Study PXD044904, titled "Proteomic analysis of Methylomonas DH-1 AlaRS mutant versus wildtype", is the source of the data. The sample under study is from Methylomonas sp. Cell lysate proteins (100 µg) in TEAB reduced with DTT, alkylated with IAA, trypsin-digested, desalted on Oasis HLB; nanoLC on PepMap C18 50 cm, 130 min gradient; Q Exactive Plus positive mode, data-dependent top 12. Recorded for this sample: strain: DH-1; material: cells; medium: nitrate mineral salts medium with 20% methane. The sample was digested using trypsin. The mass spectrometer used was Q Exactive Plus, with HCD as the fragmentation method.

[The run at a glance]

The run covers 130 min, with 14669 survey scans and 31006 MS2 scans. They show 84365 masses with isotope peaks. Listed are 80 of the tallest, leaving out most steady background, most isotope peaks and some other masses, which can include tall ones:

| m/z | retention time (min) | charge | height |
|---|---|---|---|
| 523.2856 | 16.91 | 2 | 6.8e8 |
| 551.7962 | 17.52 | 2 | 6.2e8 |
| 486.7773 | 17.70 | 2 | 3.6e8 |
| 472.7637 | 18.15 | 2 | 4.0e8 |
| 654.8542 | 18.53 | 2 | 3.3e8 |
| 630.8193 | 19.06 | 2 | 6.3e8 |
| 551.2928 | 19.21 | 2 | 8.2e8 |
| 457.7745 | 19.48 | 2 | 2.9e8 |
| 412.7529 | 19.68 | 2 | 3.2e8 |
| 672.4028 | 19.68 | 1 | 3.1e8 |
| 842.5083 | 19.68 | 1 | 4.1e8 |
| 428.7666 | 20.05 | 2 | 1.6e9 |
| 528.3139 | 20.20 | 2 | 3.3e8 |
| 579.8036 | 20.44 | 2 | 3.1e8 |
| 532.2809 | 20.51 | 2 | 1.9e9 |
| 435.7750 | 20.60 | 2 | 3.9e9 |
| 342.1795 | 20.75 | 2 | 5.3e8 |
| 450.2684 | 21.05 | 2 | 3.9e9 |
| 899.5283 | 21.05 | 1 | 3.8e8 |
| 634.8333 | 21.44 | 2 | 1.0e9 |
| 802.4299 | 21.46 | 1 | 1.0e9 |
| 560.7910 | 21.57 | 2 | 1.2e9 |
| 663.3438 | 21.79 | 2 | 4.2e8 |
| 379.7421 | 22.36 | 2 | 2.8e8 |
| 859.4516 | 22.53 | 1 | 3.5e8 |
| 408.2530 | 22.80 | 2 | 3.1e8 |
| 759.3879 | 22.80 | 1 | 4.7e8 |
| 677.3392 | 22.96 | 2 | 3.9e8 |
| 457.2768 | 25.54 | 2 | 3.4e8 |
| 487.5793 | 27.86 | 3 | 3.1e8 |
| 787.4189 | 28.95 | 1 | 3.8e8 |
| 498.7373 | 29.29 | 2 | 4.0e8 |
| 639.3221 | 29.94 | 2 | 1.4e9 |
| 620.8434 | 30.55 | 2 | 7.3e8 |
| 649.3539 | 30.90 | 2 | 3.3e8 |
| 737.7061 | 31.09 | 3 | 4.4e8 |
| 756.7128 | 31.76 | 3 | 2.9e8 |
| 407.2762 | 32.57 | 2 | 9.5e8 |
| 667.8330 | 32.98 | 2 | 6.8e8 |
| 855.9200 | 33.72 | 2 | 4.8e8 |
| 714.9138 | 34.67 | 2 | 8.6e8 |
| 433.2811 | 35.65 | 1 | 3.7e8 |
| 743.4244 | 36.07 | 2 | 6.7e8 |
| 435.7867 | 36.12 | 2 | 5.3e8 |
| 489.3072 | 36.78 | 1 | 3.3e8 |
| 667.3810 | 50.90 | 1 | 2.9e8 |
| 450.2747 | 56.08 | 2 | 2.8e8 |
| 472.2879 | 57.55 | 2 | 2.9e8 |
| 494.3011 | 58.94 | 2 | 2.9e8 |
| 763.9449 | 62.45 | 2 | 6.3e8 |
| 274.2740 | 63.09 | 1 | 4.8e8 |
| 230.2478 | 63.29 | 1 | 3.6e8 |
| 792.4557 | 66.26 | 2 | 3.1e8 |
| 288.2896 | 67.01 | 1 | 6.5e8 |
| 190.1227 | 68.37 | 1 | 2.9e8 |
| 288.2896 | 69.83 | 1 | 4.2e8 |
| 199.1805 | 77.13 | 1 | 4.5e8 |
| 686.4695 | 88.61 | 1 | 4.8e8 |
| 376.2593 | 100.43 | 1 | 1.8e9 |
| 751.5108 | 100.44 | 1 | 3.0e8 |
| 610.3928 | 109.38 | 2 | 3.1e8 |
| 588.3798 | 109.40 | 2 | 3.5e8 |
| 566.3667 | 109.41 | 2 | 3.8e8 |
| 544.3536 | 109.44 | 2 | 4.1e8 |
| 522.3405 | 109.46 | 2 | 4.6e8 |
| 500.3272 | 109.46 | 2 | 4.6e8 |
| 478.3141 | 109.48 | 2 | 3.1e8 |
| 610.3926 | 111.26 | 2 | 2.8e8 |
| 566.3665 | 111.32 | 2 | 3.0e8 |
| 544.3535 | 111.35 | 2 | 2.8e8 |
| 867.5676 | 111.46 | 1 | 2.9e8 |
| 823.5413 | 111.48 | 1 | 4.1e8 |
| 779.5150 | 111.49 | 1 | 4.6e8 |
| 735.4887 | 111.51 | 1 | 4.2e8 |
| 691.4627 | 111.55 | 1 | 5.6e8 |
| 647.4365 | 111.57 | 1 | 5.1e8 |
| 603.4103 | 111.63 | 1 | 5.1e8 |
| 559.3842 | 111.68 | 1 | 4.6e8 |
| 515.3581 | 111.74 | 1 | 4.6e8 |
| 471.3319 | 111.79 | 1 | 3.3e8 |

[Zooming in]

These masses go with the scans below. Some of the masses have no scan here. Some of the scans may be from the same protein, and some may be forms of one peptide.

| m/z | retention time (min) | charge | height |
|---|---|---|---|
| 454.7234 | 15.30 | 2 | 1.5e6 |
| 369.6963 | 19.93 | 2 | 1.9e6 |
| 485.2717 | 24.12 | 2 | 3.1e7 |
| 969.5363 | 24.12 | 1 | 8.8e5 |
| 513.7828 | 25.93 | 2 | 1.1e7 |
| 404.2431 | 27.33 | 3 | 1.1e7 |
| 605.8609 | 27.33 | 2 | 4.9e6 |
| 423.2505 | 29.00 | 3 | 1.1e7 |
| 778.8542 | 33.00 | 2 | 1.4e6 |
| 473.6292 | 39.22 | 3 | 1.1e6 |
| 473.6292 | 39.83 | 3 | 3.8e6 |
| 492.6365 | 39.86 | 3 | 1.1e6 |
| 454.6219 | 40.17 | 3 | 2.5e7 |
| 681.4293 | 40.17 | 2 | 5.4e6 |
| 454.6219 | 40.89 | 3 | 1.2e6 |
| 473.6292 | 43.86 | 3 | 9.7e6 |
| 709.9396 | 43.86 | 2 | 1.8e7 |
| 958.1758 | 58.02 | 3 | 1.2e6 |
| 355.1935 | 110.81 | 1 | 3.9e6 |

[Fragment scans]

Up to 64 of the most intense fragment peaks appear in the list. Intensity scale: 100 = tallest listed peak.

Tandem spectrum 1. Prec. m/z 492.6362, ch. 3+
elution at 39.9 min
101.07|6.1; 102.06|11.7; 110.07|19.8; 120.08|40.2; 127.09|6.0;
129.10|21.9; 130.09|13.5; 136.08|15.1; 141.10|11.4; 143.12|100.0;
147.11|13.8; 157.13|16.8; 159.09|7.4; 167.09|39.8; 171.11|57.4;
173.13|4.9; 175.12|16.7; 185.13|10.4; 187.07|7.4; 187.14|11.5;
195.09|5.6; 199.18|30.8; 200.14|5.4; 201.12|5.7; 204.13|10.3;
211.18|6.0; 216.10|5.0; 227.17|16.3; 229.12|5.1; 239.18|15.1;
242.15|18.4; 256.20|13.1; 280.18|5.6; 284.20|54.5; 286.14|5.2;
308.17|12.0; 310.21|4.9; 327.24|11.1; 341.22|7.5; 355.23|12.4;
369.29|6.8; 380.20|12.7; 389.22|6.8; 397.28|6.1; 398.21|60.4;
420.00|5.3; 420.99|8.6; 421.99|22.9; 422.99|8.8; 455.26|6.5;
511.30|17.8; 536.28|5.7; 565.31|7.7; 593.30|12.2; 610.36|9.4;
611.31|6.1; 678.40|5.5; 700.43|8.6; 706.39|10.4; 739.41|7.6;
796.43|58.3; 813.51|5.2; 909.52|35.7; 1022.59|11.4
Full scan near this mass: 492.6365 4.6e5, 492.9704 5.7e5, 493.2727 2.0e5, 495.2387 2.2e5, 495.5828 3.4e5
Candidate: VALGLILGEVIHKN (99%)
From: Trigger factor (tig, A0A177MXL5, Methylomonas koyamae)
Peak identities: 398.21 = y(3), 511.30 = y(4), 610.36 = y(5), 739.41 = y(6), 796.43 = y(7), 909.52 = y(8), 455.26 = y(8) 2+, 1022.59 = y(9), 171.11 = b(2), 284.20 = b(3), 341.22 = b(4), 380.20 = y(3)-H2O, 143.12 = a(2), 256.20 = a(3), 157.13 = int(AL-CO), 185.13 = int(AL), 187.07 = int(GE), 199.18 = int(LI-CO), 201.12 = int(EV-CO), 227.17 = int(LI), 229.12 = int(EV), 242.15 = int(ALG), 286.14 = int(GEV), 355.23 = int(ALGL), 397.28 = int(LGLI), 102.06 = E immonium, 110.07 = H immonium

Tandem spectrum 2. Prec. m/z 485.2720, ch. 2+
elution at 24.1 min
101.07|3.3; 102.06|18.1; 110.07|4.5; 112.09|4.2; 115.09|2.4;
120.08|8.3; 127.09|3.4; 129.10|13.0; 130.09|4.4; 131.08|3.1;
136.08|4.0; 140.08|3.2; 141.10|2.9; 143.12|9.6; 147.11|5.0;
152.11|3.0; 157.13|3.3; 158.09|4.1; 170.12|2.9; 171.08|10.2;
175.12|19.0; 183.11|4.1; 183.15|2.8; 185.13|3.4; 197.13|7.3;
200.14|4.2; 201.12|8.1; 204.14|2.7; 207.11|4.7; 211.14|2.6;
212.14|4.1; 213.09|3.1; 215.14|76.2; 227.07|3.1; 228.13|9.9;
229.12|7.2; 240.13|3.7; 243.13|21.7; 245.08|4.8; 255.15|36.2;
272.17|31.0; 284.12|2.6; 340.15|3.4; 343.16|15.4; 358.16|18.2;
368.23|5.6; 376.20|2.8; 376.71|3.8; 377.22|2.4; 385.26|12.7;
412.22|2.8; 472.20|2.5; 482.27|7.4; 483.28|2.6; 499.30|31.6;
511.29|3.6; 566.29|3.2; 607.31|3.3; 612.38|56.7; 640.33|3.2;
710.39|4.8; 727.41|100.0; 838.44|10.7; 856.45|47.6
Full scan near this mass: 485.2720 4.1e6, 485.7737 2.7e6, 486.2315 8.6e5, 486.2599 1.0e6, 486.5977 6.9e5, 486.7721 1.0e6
Candidate: LEDLNLPR (99%)
From: Trigger factor (tig, A0A177MXL5, Methylomonas koyamae)
Peak identities: 175.12 = y(1), 272.17 = y(2), 385.26 = y(3), 499.30 = y(4), 612.38 = y(5), 727.41 = y(6), 856.45 = y(7), 243.13 = b(2), 358.16 = b(3), 158.09 = y(1)-NH3, 255.15 = y(2)-NH3, 368.23 = y(3)-NH3, 482.27 = y(4)-NH3, 710.39 = y(6)-NH3, 838.44 = y(7)-H2O, 340.15 = b(3)-H2O, 215.14 = a(2), 183.15 = int(LP-CO), 200.14 = int(LN-CO), 201.12 = int(DL-CO), 211.14 = int(LP), 227.07 = int(ED-H2O), 228.13 = int(LN), 229.12 = int(DL), 245.08 = int(ED), 343.16 = int(DLN), 472.20 = int(EDLN), 102.06 = E immonium, 112.09 = R-NH3 immonium

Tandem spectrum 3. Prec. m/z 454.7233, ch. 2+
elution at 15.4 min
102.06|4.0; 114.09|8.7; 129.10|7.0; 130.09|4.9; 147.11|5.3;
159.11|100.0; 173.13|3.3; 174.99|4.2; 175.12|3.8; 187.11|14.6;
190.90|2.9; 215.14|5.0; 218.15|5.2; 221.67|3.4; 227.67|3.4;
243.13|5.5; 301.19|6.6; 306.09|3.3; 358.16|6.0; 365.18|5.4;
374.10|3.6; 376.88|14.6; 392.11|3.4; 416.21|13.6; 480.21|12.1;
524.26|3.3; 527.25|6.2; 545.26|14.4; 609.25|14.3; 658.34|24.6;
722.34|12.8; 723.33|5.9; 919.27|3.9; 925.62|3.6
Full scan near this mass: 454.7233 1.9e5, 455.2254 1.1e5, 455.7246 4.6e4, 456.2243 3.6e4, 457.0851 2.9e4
Candidate: SVIEDM[Oxidation]AK (98%)
From: Trigger factor (tig, A0A177MXL5, Methylomonas koyamae)
Peak identities: 147.11 = y(1), 218.15 = y(2), 365.18 = y(3), 480.21 = y(4), 609.25 = y(5), 722.34 = y(6), 187.11 = b(2), 129.10 = y(1)-H2O, 130.09 = y(1)-NH3, 301.19 = y(3)-CH4SO, 416.21 = y(4)-CH4SO, 545.26 = y(5)-CH4SO, 658.34 = y(6)-CH4SO, 159.11 = a(2), 215.14 = int(IE-CO), 243.13 = int(IE), 358.16 = int(IED), 102.06 = E immonium

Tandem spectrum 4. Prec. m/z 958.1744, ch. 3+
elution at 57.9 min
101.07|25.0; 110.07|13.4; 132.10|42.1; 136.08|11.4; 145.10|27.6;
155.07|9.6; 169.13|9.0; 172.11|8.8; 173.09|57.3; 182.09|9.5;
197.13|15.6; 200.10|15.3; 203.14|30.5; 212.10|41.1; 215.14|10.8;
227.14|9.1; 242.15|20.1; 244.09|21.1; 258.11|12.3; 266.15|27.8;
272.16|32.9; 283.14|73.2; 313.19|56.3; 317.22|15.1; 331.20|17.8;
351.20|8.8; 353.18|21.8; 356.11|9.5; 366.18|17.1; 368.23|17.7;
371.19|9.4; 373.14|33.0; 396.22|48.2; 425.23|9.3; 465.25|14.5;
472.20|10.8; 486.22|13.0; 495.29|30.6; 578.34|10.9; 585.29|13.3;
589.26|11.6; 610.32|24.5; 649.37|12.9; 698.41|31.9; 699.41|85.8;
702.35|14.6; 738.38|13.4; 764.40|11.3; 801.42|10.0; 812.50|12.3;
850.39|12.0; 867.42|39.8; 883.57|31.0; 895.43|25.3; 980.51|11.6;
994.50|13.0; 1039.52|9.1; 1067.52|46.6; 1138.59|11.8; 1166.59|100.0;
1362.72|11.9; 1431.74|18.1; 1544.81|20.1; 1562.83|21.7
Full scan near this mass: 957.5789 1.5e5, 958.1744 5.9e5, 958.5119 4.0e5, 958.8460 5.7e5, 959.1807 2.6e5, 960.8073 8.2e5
Candidate: TAVMDALVEHVPVSIPNALVDQEIQAL (90%)
From: Trigger factor (tig, A0A177MXL5, Methylomonas koyamae)
Peak identities: 132.10 = y(1), 203.14 = y(2), 331.20 = y(3), 173.09 = b(2), 272.16 = b(3), 589.26 = b(6), 702.35 = b(7), 801.42 = b(8), 1067.52 = b(10), 1166.59 = b(11), 1362.72 = b(13), 1562.83 = b(15), 313.19 = y(3)-H2O, 1431.74 = b(14)-H2O, 1544.81 = b(15)-H2O, 145.10 = a(2), 1039.52 = a(10), 1138.59 = a(11), 283.14 = int(PNA), 353.18 = int(QEI-H2O), 366.18 = int(VEH), 371.19 = int(QEI), 373.14 = int(DQE), 396.22 = int(IPNA), 465.25 = int(VEHV), 472.20 = int(VDQE), 486.22 = int(DQEI), 495.29 = int(PNALV), 610.32 = int(PNALVD), 101.07 = Q immonium, 110.07 = H immonium

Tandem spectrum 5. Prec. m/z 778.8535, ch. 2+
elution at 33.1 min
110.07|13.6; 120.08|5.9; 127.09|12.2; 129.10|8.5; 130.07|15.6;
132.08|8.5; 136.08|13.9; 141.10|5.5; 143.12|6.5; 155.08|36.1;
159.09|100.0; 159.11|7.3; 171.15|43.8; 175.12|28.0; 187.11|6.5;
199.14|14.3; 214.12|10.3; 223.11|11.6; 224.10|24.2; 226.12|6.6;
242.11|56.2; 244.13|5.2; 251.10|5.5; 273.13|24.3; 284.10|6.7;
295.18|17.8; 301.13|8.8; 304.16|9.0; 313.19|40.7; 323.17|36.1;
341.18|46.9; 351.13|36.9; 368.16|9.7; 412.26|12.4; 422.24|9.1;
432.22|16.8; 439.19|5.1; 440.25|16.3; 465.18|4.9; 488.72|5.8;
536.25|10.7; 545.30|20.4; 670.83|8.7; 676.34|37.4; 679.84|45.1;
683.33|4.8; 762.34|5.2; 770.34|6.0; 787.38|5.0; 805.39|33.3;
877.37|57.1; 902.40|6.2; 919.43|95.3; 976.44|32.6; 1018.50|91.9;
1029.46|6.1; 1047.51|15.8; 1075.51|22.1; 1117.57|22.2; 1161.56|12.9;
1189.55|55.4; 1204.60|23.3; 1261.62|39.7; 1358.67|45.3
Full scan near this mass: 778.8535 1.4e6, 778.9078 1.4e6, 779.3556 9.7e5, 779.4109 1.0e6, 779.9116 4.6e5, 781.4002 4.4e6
Candidate: SYERPEDVVNWY (99%)
From: Trigger factor (tig, A0A177MXL5, Methylomonas koyamae)
Peak identities: 368.16 = y(2), 251.10 = b(2), 536.25 = b(4), 762.34 = b(6), 877.37 = b(7), 976.44 = b(8), 488.72 = b(8) 2+, 1075.51 = b(9), 1189.55 = b(10), 465.18 = y(3)-NH3, 223.11 = a(2), 1047.51 = a(9), 1161.56 = a(10), 770.34 = precursor-NH3 2+, 313.19 = int(VVN), 136.08 = Y immonium, 159.09 = W immonium

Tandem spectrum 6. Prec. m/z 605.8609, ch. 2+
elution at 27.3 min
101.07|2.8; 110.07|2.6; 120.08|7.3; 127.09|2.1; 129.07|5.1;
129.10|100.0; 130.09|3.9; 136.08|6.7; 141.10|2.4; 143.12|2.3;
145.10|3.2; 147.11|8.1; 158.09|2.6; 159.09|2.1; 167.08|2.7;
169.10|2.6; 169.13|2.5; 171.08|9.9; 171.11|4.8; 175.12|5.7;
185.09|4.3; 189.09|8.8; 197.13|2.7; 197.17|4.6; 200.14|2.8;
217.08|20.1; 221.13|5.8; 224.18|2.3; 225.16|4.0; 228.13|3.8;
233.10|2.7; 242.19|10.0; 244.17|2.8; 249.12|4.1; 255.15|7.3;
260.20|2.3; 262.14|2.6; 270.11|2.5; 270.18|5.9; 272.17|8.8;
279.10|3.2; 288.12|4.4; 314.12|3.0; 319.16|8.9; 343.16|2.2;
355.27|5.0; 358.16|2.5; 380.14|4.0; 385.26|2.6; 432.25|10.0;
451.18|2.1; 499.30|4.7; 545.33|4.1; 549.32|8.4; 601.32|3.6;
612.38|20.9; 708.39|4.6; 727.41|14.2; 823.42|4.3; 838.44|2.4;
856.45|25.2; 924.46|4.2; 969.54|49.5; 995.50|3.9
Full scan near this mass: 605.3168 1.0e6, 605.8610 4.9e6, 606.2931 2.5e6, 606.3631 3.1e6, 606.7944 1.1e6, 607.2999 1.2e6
Relative to scan 2, the neutral mass is about 241.18 Da heavier. Shared peaks include that scan's y(1), y(2), y(3), y(4), y(5), y(6) and y(7).
Candidate: LKLEDLNLPR (99%)
From: Trigger factor (tig, A0A177MXL5, Methylomonas koyamae)
Peak identities: 175.12 = y(1), 272.17 = y(2), 385.26 = y(3), 499.30 = y(4), 612.38 = y(5), 727.41 = y(6), 856.45 = y(7), 969.54 = y(8), 549.32 = y(9) 2+, 242.19 = b(2), 355.27 = b(3), 158.09 = y(1)-NH3, 255.15 = y(2)-NH3, 838.44 = y(7)-H2O, 224.18 = b(2)-H2O, 225.16 = b(2)-NH3, 343.16 = int(DLN), 358.16 = int(LED)

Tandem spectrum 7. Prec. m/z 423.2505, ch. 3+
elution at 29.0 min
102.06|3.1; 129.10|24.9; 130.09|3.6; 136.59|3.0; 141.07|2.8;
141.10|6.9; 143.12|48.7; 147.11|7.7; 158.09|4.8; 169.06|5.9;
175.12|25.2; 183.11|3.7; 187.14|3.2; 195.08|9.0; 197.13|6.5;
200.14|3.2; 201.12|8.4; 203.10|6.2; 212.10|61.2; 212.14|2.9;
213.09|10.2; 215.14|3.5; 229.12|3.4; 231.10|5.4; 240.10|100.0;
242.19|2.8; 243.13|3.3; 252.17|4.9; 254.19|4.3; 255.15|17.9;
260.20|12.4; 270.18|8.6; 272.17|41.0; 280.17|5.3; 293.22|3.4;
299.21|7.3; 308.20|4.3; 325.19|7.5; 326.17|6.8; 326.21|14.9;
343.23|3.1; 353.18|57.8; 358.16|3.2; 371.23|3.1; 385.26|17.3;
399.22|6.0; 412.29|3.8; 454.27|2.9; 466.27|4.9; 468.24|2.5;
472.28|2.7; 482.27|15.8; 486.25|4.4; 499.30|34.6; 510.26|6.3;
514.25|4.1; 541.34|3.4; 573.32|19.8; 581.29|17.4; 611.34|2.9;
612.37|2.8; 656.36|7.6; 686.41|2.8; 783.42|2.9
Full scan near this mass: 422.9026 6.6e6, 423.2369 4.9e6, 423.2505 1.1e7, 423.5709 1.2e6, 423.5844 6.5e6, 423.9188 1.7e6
Compared with scan 6, this peptide measures about 57.02 Da heavier. Recurring here: scan 6's y(1), y(2), y(3) and y(4). Moved by the same mass: that scan's b(2) to 299.21, b(3) to 412.29.
Candidate: [Carbamidomethyl]-LKLEDLNLPR (70%)
From: Trigger factor (tig, A0A177MXL5, Methylomonas koyamae), if the peptide is right
Peak identities: 175.12 = y(1), 272.17 = y(2), 136.59 = y(2) 2+, 385.26 = y(3), 499.30 = y(4), 299.21 = b(2), 412.29 = b(3), 541.34 = b(4), 656.36 = b(5), 158.09 = y(1)-NH3, 255.15 = y(2)-NH3, 482.27 = y(4)-NH3, 141.10 = b(2)-H2O 2+, 143.12 = a(1), 325.19 = int(NLP), 358.16 = int(LED), 371.23 = int(KLE), 486.25 = int(KLED), 102.06 = E immonium

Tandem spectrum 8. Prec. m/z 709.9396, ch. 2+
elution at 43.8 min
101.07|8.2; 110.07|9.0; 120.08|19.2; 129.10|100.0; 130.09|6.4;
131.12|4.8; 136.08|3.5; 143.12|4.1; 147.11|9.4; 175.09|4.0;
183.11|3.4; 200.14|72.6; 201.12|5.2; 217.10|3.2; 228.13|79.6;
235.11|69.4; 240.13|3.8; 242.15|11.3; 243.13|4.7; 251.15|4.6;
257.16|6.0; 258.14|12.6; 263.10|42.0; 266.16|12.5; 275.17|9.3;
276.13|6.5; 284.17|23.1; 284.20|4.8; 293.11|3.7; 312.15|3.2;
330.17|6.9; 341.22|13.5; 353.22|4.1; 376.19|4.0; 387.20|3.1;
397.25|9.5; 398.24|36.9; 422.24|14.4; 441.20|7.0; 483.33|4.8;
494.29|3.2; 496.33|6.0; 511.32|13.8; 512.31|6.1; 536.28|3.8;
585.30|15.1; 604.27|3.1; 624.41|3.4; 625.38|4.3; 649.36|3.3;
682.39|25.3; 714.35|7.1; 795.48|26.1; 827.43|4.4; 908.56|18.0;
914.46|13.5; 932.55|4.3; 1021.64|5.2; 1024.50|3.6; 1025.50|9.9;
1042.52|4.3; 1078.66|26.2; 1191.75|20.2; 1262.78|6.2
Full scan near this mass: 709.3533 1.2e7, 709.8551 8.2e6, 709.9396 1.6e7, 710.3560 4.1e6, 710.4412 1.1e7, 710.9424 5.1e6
Candidate: [Carbamidomethyl]-VALGLILGEVIHK (85%)
From: Trigger factor (tig, A0A177MXL5, Methylomonas koyamae)
Peak identities: 147.11 = y(1), 284.17 = y(2), 496.33 = y(4), 682.39 = y(6), 795.48 = y(7), 908.56 = y(8), 1021.64 = y(9), 1078.66 = y(10), 1191.75 = y(11), 1262.78 = y(12), 228.13 = b(2), 341.22 = b(3), 398.24 = b(4), 511.32 = b(5), 624.41 = b(6), 130.09 = y(1)-NH3, 266.16 = y(2)-H2O, 129.10 = a(1), 200.14 = a(2), 483.33 = a(5), 242.15 = int(ALG), 251.15 = int(IH), 284.20 = int(LGL), 110.07 = H immonium

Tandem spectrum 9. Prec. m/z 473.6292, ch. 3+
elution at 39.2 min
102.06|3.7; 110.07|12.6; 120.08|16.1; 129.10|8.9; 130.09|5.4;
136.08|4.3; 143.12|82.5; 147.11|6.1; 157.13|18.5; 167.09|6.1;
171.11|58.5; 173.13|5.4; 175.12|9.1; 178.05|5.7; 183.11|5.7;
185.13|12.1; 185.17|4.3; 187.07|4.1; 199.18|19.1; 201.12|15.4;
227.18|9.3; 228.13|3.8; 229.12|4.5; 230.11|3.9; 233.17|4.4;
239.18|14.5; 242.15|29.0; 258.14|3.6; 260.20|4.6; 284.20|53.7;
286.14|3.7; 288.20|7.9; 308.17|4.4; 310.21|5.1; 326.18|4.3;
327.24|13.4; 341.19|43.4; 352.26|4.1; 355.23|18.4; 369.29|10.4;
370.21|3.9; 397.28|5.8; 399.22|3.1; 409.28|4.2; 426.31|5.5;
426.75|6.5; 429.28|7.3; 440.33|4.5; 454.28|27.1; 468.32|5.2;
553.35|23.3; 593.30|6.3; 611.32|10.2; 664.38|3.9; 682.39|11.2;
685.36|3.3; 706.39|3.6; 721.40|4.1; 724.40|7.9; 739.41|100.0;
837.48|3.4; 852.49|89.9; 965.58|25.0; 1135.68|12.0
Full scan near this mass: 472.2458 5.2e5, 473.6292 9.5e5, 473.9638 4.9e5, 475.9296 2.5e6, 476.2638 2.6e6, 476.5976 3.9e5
Relative to scan 1, this peptide measures about 57.02 Da lighter. Recurring here: scan 1's b(2) and b(3). Shifted by that mass: scan 1's y(3) to 341.19 (y(2) here), y(4) to 454.28 (y(3) here), y(5) to 553.35 (y(4) here), y(6) to 682.39 (y(5) here), y(7) to 739.41 (y(6) here).
Candidate: VALGLILGEVIH[Carbamidomethyl]K (90%)
From: Trigger factor (tig, A0A177MXL5, Methylomonas koyamae)
Peak identities: 147.11 = y(1), 341.19 = y(2), 454.28 = y(3), 553.35 = y(4), 682.39 = y(5), 739.41 = y(6), 370.21 = y(6) 2+, 852.49 = y(7), 426.75 = y(7) 2+, 965.58 = y(8), 1135.68 = y(10), 171.11 = b(2), 284.20 = b(3), 129.10 = y(1)-H2O, 130.09 = y(1)-NH3, 664.38 = y(5)-H2O, 721.40 = y(6)-H2O, 143.12 = a(2), 157.13 = int(AL-CO), 185.13 = int(AL), 187.07 = int(GE), 199.18 = int(LI-CO), 201.12 = int(EV-CO), 227.18 = int(LI), 229.12 = int(EV), 242.15 = int(ALG), 286.14 = int(GEV), 308.17 = int(IH[Carbamidomethyl]), 355.23 = int(ALGL), 397.28 = int(LGLI), 399.22 = int(LGEV), 102.06 = E immonium, 110.07 = H immonium

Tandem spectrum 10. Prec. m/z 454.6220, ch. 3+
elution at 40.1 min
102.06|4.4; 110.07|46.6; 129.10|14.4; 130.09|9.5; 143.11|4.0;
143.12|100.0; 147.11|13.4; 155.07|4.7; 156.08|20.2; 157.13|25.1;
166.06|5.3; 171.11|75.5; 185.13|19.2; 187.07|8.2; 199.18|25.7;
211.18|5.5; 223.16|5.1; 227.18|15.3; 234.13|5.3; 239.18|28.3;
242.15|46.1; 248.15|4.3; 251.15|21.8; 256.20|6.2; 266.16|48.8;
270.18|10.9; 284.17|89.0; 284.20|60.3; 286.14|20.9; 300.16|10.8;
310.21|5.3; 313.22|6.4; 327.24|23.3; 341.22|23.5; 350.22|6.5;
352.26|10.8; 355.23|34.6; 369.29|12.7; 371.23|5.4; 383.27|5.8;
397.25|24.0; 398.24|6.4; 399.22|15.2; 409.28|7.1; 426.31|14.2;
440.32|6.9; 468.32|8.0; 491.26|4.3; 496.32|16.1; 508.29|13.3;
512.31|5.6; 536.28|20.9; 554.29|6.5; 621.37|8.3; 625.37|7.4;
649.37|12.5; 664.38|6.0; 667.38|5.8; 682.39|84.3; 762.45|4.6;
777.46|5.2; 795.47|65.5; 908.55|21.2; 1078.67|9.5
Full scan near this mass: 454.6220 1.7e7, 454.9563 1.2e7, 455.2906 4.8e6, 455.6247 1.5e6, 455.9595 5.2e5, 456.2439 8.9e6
Relative to scan 8, this peptide measures about 57.02 Da lighter. Recurring here: scan 8's y(1), y(2), y(4), y(6), y(7) and y(8). Moved by the same mass: scan 8's b(2) to 171.11, b(3) to 284.20, b(4) to 341.22.
Candidate: VALGLILGEVIHK (99%)
From: Trigger factor (tig, A0A177MXL5, Methylomonas koyamae)
Peak identities: 147.11 = y(1), 284.17 = y(2), 496.32 = y(4), 625.37 = y(5), 682.39 = y(6), 795.47 = y(7), 398.24 = y(7) 2+, 908.55 = y(8), 171.11 = b(2), 284.20 = b(3), 341.22 = b(4), 129.10 = y(1)-H2O, 130.09 = y(1)-NH3, 266.16 = y(2)-H2O, 664.38 = y(6)-H2O, 777.46 = y(7)-H2O, 143.12 = a(2), 256.20 = a(3), 313.22 = a(4), 157.13 = int(AL-CO), 185.13 = int(AL), 187.07 = int(GE), 199.18 = int(LI-CO), 223.16 = int(IH-CO), 227.18 = int(LI), 242.15 = int(ALG), 251.15 = int(IH), 286.14 = int(GEV), 300.16 = int(LGE), 350.22 = int(VIH), 355.23 = int(ALGL), 399.22 = int(LGEV), 102.06 = E immonium, 110.07 = H immonium

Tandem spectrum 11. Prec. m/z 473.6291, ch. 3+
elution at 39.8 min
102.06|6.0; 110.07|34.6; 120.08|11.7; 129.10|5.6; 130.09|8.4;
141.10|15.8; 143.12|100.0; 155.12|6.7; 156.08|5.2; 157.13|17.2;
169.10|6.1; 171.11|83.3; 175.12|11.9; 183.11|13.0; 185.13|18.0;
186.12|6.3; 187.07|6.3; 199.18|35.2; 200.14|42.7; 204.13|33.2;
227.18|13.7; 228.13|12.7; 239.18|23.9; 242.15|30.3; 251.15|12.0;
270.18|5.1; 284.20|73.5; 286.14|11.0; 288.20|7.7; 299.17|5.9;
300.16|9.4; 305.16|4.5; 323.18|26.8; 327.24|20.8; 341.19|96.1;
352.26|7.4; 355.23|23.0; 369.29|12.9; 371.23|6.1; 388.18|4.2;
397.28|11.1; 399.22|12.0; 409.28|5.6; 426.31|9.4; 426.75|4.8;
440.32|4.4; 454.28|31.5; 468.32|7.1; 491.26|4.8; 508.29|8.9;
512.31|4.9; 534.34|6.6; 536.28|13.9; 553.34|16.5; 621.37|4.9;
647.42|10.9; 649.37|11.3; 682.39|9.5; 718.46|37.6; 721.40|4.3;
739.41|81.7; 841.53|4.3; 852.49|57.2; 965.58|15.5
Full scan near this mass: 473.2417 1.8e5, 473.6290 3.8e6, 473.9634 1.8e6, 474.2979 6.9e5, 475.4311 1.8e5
Same precursor as scan 9. Recurring here: scan 9's y(2), y(3), y(4), y(5), y(6), y(7), y(7) 2+ and y(8).
Candidate: VALGLILGEVIH[Carbamidomethyl]K (65%); or VALGLILGEVIHK[Carbamidomethyl] (5%)
The site of the modification is ambiguous.
From: Trigger factor (tig, A0A177MXL5, Methylomonas koyamae), if the peptide is right
Peak identities for the leading candidate: 341.19 = y(2), 454.28 = y(3), 553.34 = y(4), 682.39 = y(5), 739.41 = y(6), 852.49 = y(7), 426.75 = y(7) 2+, 965.58 = y(8), 171.11 = b(2), 284.20 = b(3), 129.10 = y(1)-H2O, 130.09 = y(1)-NH3, 323.18 = y(2)-H2O, 721.40 = y(6)-H2O, 143.12 = a(2), 157.13 = int(AL-CO), 185.13 = int(AL), 187.07 = int(GE), 199.18 = int(LI-CO), 227.18 = int(LI), 242.15 = int(ALG), 286.14 = int(GEV), 300.16 = int(LGE), 355.23 = int(ALGL), 397.28 = int(LGLI), 399.22 = int(LGEV), 536.28 = int(EVIH[Carbamidomethyl]), 102.06 = E immonium, 110.07 = H immonium

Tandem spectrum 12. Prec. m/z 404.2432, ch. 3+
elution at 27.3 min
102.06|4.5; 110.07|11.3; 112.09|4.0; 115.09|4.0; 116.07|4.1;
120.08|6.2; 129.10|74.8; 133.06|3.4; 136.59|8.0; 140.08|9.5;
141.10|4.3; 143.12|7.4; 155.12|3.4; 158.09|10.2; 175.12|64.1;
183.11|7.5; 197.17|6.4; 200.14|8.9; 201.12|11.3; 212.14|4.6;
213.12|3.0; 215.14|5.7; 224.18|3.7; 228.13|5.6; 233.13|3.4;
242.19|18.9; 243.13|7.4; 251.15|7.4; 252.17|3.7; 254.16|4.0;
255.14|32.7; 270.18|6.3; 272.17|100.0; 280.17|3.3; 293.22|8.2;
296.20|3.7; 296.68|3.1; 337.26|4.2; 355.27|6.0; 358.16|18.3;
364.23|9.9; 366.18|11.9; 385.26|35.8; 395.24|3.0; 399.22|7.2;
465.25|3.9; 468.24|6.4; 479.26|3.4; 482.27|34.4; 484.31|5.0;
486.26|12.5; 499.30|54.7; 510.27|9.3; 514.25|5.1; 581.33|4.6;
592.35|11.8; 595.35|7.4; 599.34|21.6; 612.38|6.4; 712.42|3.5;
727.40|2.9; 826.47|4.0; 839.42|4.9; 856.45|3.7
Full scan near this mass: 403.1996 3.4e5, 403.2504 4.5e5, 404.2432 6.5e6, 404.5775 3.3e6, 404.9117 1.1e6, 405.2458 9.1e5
Same neutral mass as scan 6, in a different charge state and at about the same time. Recurring here: that scan's b(3), y(1), y(2), y(3), y(4), y(5), y(6) and y(7).
Candidate: LKLEDLNLPR (95%)
From: Trigger factor (tig, A0A177MXL5, Methylomonas koyamae)
Peak identities: 175.12 = y(1), 272.17 = y(2), 136.59 = y(2) 2+, 385.26 = y(3), 499.30 = y(4), 612.38 = y(5), 727.40 = y(6), 856.45 = y(7), 242.19 = b(2), 355.27 = b(3), 484.31 = b(4), 599.34 = b(5), 712.42 = b(6), 826.47 = b(7), 158.09 = y(1)-NH3, 254.16 = y(2)-H2O, 255.14 = y(2)-NH3, 482.27 = y(4)-NH3, 595.35 = y(5)-NH3, 839.42 = y(7)-NH3, 224.18 = b(2)-H2O, 337.26 = b(3)-H2O, 581.33 = b(5)-H2O, 200.14 = int(LN-CO), 215.14 = int(LE-CO), 228.13 = int(LN), 243.13 = int(LE), 358.16 = int(LED), 486.26 = int(KLED), 102.06 = E immonium, 112.09 = R-NH3 immonium

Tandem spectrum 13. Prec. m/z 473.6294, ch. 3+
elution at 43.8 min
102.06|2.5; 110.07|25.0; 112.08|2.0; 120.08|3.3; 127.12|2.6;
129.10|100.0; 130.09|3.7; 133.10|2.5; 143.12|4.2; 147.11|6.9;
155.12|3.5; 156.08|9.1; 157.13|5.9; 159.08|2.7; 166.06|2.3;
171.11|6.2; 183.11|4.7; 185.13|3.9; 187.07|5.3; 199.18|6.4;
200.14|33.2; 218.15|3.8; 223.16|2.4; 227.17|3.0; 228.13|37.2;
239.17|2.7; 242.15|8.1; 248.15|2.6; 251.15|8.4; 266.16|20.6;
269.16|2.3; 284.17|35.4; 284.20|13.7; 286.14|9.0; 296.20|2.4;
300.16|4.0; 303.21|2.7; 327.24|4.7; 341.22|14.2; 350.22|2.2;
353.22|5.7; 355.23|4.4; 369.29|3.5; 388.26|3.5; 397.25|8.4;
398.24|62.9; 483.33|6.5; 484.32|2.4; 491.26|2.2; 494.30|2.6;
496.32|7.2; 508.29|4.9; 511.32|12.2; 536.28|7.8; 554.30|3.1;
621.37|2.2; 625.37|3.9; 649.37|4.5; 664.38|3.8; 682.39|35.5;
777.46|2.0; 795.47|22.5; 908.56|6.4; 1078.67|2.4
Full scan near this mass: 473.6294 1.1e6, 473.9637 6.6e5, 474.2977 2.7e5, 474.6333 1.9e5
The same neutral mass as scan 8, at another charge and at about the same time. Recurring here: scan 8's b(5), y(1), y(2), y(4), y(6), y(7), y(8) and y(10).
Candidate: [Carbamidomethyl]-VALGLILGEVIHK (70%)
From: Trigger factor (tig, A0A177MXL5, Methylomonas koyamae), if the peptide is right
Peak identities: 147.11 = y(1), 284.17 = y(2), 397.25 = y(3), 496.32 = y(4), 625.37 = y(5), 682.39 = y(6), 795.47 = y(7), 908.56 = y(8), 1078.67 = y(10), 228.13 = b(2), 341.22 = b(3), 398.24 = b(4), 511.32 = b(5), 130.09 = y(1)-NH3, 266.16 = y(2)-H2O, 664.38 = y(6)-H2O, 777.46 = y(7)-H2O, 129.10 = a(1), 200.14 = a(2), 483.33 = a(5), 143.12 = int(LG-CO), 157.13 = int(AL-CO), 159.08 = int(GE-CO), 171.11 = int(LG), 185.13 = int(AL), 187.07 = int(GE), 199.18 = int(LI-CO), 223.16 = int(IH-CO), 227.17 = int(LI), 242.15 = int(ALG), 251.15 = int(IH), 284.20 = int(LGL), 286.14 = int(GEV), 300.16 = int(LGE), 350.22 = int(VIH), 355.23 = int(ALGL), 102.06 = E immonium, 110.07 = H immonium

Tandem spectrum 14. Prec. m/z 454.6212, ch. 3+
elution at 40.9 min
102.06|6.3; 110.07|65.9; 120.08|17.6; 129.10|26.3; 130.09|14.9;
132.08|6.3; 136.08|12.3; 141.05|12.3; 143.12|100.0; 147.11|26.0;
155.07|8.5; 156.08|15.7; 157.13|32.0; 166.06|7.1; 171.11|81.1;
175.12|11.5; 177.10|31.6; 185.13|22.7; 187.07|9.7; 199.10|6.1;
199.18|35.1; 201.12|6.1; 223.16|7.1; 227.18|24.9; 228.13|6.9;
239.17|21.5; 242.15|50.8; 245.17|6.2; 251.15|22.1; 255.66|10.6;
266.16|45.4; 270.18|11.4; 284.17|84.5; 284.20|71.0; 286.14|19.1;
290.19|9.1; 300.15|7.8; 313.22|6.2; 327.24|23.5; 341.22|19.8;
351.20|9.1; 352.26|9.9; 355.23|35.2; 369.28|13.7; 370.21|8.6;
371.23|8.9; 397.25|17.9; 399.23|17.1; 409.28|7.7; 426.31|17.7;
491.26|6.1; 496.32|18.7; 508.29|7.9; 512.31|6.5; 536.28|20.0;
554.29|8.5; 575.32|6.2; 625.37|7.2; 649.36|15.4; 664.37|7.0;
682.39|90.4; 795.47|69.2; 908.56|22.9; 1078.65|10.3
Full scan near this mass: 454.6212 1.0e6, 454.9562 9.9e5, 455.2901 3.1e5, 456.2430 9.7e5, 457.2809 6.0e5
Same precursor as scan 10. Shared peaks include that scan's b(4), y(1), y(2), y(4), y(5), y(6), y(7) and y(8).
Candidate: VALGLILGEVIHK (99%)
From: Trigger factor (tig, A0A177MXL5, Methylomonas koyamae)
Peak identities: 147.11 = y(1), 284.17 = y(2), 496.32 = y(4), 625.37 = y(5), 682.39 = y(6), 795.47 = y(7), 908.56 = y(8), 171.11 = b(2), 284.20 = b(3), 341.22 = b(4), 129.10 = y(1)-H2O, 130.09 = y(1)-NH3, 266.16 = y(2)-H2O, 664.37 = y(6)-H2O, 143.12 = a(2), 313.22 = a(4), 157.13 = int(AL-CO), 185.13 = int(AL), 187.07 = int(GE), 199.18 = int(LI-CO), 223.16 = int(IH-CO), 227.18 = int(LI), 242.15 = int(ALG), 251.15 = int(IH), 286.14 = int(GEV), 300.15 = int(LGE), 355.23 = int(ALGL), 399.23 = int(LGEV), 102.06 = E immonium, 110.07 = H immonium

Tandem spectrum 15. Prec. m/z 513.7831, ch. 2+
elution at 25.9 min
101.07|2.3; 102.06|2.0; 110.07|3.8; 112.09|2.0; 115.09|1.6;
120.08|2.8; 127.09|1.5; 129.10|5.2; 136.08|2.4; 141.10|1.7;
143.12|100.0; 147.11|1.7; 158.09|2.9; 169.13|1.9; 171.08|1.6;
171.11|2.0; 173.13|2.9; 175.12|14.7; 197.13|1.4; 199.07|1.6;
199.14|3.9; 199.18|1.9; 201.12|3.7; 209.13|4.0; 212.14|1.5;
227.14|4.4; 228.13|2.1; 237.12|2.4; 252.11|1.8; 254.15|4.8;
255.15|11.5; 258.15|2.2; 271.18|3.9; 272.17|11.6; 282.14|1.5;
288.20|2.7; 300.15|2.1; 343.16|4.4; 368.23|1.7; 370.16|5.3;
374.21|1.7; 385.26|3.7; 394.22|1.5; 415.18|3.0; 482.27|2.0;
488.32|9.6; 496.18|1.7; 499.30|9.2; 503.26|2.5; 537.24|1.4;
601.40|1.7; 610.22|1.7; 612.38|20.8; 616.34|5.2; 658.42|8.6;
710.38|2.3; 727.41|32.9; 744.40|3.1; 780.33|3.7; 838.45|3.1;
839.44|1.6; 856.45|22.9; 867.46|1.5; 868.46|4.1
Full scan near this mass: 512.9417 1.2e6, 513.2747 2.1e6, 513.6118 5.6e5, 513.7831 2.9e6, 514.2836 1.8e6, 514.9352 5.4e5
Compared with scan 2, this peptide measures about 57.02 Da heavier. Recurring here: scan 2's y(1), y(3), y(4), y(5), y(6) and y(7). Moved by the same mass: that scan's b(2) to 300.15, b(3) to 415.18.
Candidate: [Carbamidomethyl]-LEDLNLPR (85%)
From: Trigger factor (tig, A0A177MXL5, Methylomonas koyamae)
Peak identities: 175.12 = y(1), 385.26 = y(3), 499.30 = y(4), 612.38 = y(5), 727.41 = y(6), 856.45 = y(7), 171.11 = b(1), 300.15 = b(2), 415.18 = b(3), 158.09 = y(1)-NH3, 255.15 = y(2)-NH3, 368.23 = y(3)-NH3, 482.27 = y(4)-NH3, 710.38 = y(6)-NH3, 838.45 = y(7)-H2O, 282.14 = b(2)-H2O, 143.12 = a(1), 228.13 = int(LN), 343.16 = int(DLN), 102.06 = E immonium, 112.09 = R-NH3 immonium

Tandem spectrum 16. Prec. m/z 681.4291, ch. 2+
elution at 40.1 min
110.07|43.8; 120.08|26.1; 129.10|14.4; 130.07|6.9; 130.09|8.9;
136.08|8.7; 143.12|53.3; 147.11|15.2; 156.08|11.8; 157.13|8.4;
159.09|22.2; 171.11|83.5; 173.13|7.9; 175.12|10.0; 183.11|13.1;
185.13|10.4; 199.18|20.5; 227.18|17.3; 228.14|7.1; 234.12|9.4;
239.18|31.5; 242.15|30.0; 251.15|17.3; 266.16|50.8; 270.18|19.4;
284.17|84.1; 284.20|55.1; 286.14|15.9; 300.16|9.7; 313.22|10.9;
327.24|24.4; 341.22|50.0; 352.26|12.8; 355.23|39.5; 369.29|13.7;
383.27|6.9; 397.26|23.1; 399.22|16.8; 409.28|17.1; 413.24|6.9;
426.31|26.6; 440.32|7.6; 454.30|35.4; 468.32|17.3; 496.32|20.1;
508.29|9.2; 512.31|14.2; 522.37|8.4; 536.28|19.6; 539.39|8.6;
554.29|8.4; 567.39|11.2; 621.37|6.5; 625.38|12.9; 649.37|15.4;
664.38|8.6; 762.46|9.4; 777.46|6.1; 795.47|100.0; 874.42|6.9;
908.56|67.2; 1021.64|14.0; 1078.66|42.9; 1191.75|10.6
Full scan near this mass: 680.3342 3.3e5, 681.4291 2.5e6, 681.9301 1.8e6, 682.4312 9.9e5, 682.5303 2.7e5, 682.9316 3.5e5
Same neutral mass as scan 10, in a different charge state and at about the same time. Recurring here: scan 10's b(2), b(3), b(4), y(1), y(2), y(4), y(7) and y(8).
Candidate: VALGLILGEVIHK (99%)
From: Trigger factor (tig, A0A177MXL5, Methylomonas koyamae)
Peak identities: 147.11 = y(1), 284.17 = y(2), 397.26 = y(3), 496.32 = y(4), 795.47 = y(7), 908.56 = y(8), 1021.64 = y(9), 1078.66 = y(10), 1191.75 = y(11), 171.11 = b(2), 284.20 = b(3), 341.22 = b(4), 454.30 = b(5), 567.39 = b(6), 129.10 = y(1)-H2O, 130.09 = y(1)-NH3, 266.16 = y(2)-H2O, 664.38 = y(6)-H2O, 777.46 = y(7)-H2O, 143.12 = a(2), 313.22 = a(4), 426.31 = a(5), 539.39 = a(6), 157.13 = int(AL-CO), 185.13 = int(AL), 199.18 = int(LI-CO), 227.18 = int(LI), 242.15 = int(ALG), 251.15 = int(IH), 286.14 = int(GEV), 300.16 = int(LGE), 355.23 = int(ALGL), 399.22 = int(LGEV), 413.24 = int(ILGE), 110.07 = H immonium

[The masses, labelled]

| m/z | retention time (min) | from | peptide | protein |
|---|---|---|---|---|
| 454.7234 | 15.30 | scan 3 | SVIEDM[Oxidation]AK | tig |
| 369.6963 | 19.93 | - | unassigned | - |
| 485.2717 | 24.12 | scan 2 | LEDLNLPR | tig |
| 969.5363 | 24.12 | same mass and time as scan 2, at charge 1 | LEDLNLPR | tig |
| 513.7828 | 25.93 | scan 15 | [Carbamidomethyl]-LEDLNLPR | tig |
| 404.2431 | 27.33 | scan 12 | LKLEDLNLPR | tig |
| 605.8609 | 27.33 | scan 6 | LKLEDLNLPR | tig |
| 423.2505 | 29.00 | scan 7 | [Carbamidomethyl]-LKLEDLNLPR (uncertain) | tig, if the peptide is right |
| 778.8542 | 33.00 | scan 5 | SYERPEDVVNWY | tig |
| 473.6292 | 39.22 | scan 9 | VALGLILGEVIH[Carbamidomethyl]K | tig |
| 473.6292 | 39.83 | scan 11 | VALGLILGEVIH[Carbamidomethyl]K (uncertain) | tig, if the peptide is right |
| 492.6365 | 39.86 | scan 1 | VALGLILGEVIHKN | tig |
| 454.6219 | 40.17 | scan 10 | VALGLILGEVIHK | tig |
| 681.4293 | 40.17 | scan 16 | VALGLILGEVIHK | tig |
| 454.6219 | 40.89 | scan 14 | VALGLILGEVIHK | tig |
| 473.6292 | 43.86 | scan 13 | [Carbamidomethyl]-VALGLILGEVIHK (uncertain) | tig, if the peptide is right |
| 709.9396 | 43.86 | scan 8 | [Carbamidomethyl]-VALGLILGEVIHK | tig |
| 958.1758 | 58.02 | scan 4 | TAVMDALVEHVPVSIPNALVDQEIQAL | tig |
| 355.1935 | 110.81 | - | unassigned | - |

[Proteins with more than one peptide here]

- Scans 1, 2, 3, 4, 5, 6, 8, 9, 10, 12, 14, 15 and 16: 7 peptides of Trigger factor (tig, A0A177MXL5, Methylomonas koyamae). These scans cover residues 286-312, 325-334, 345-358 and 369-388 of its 430 residues. Scans 7, 11 and 13 may belong here too.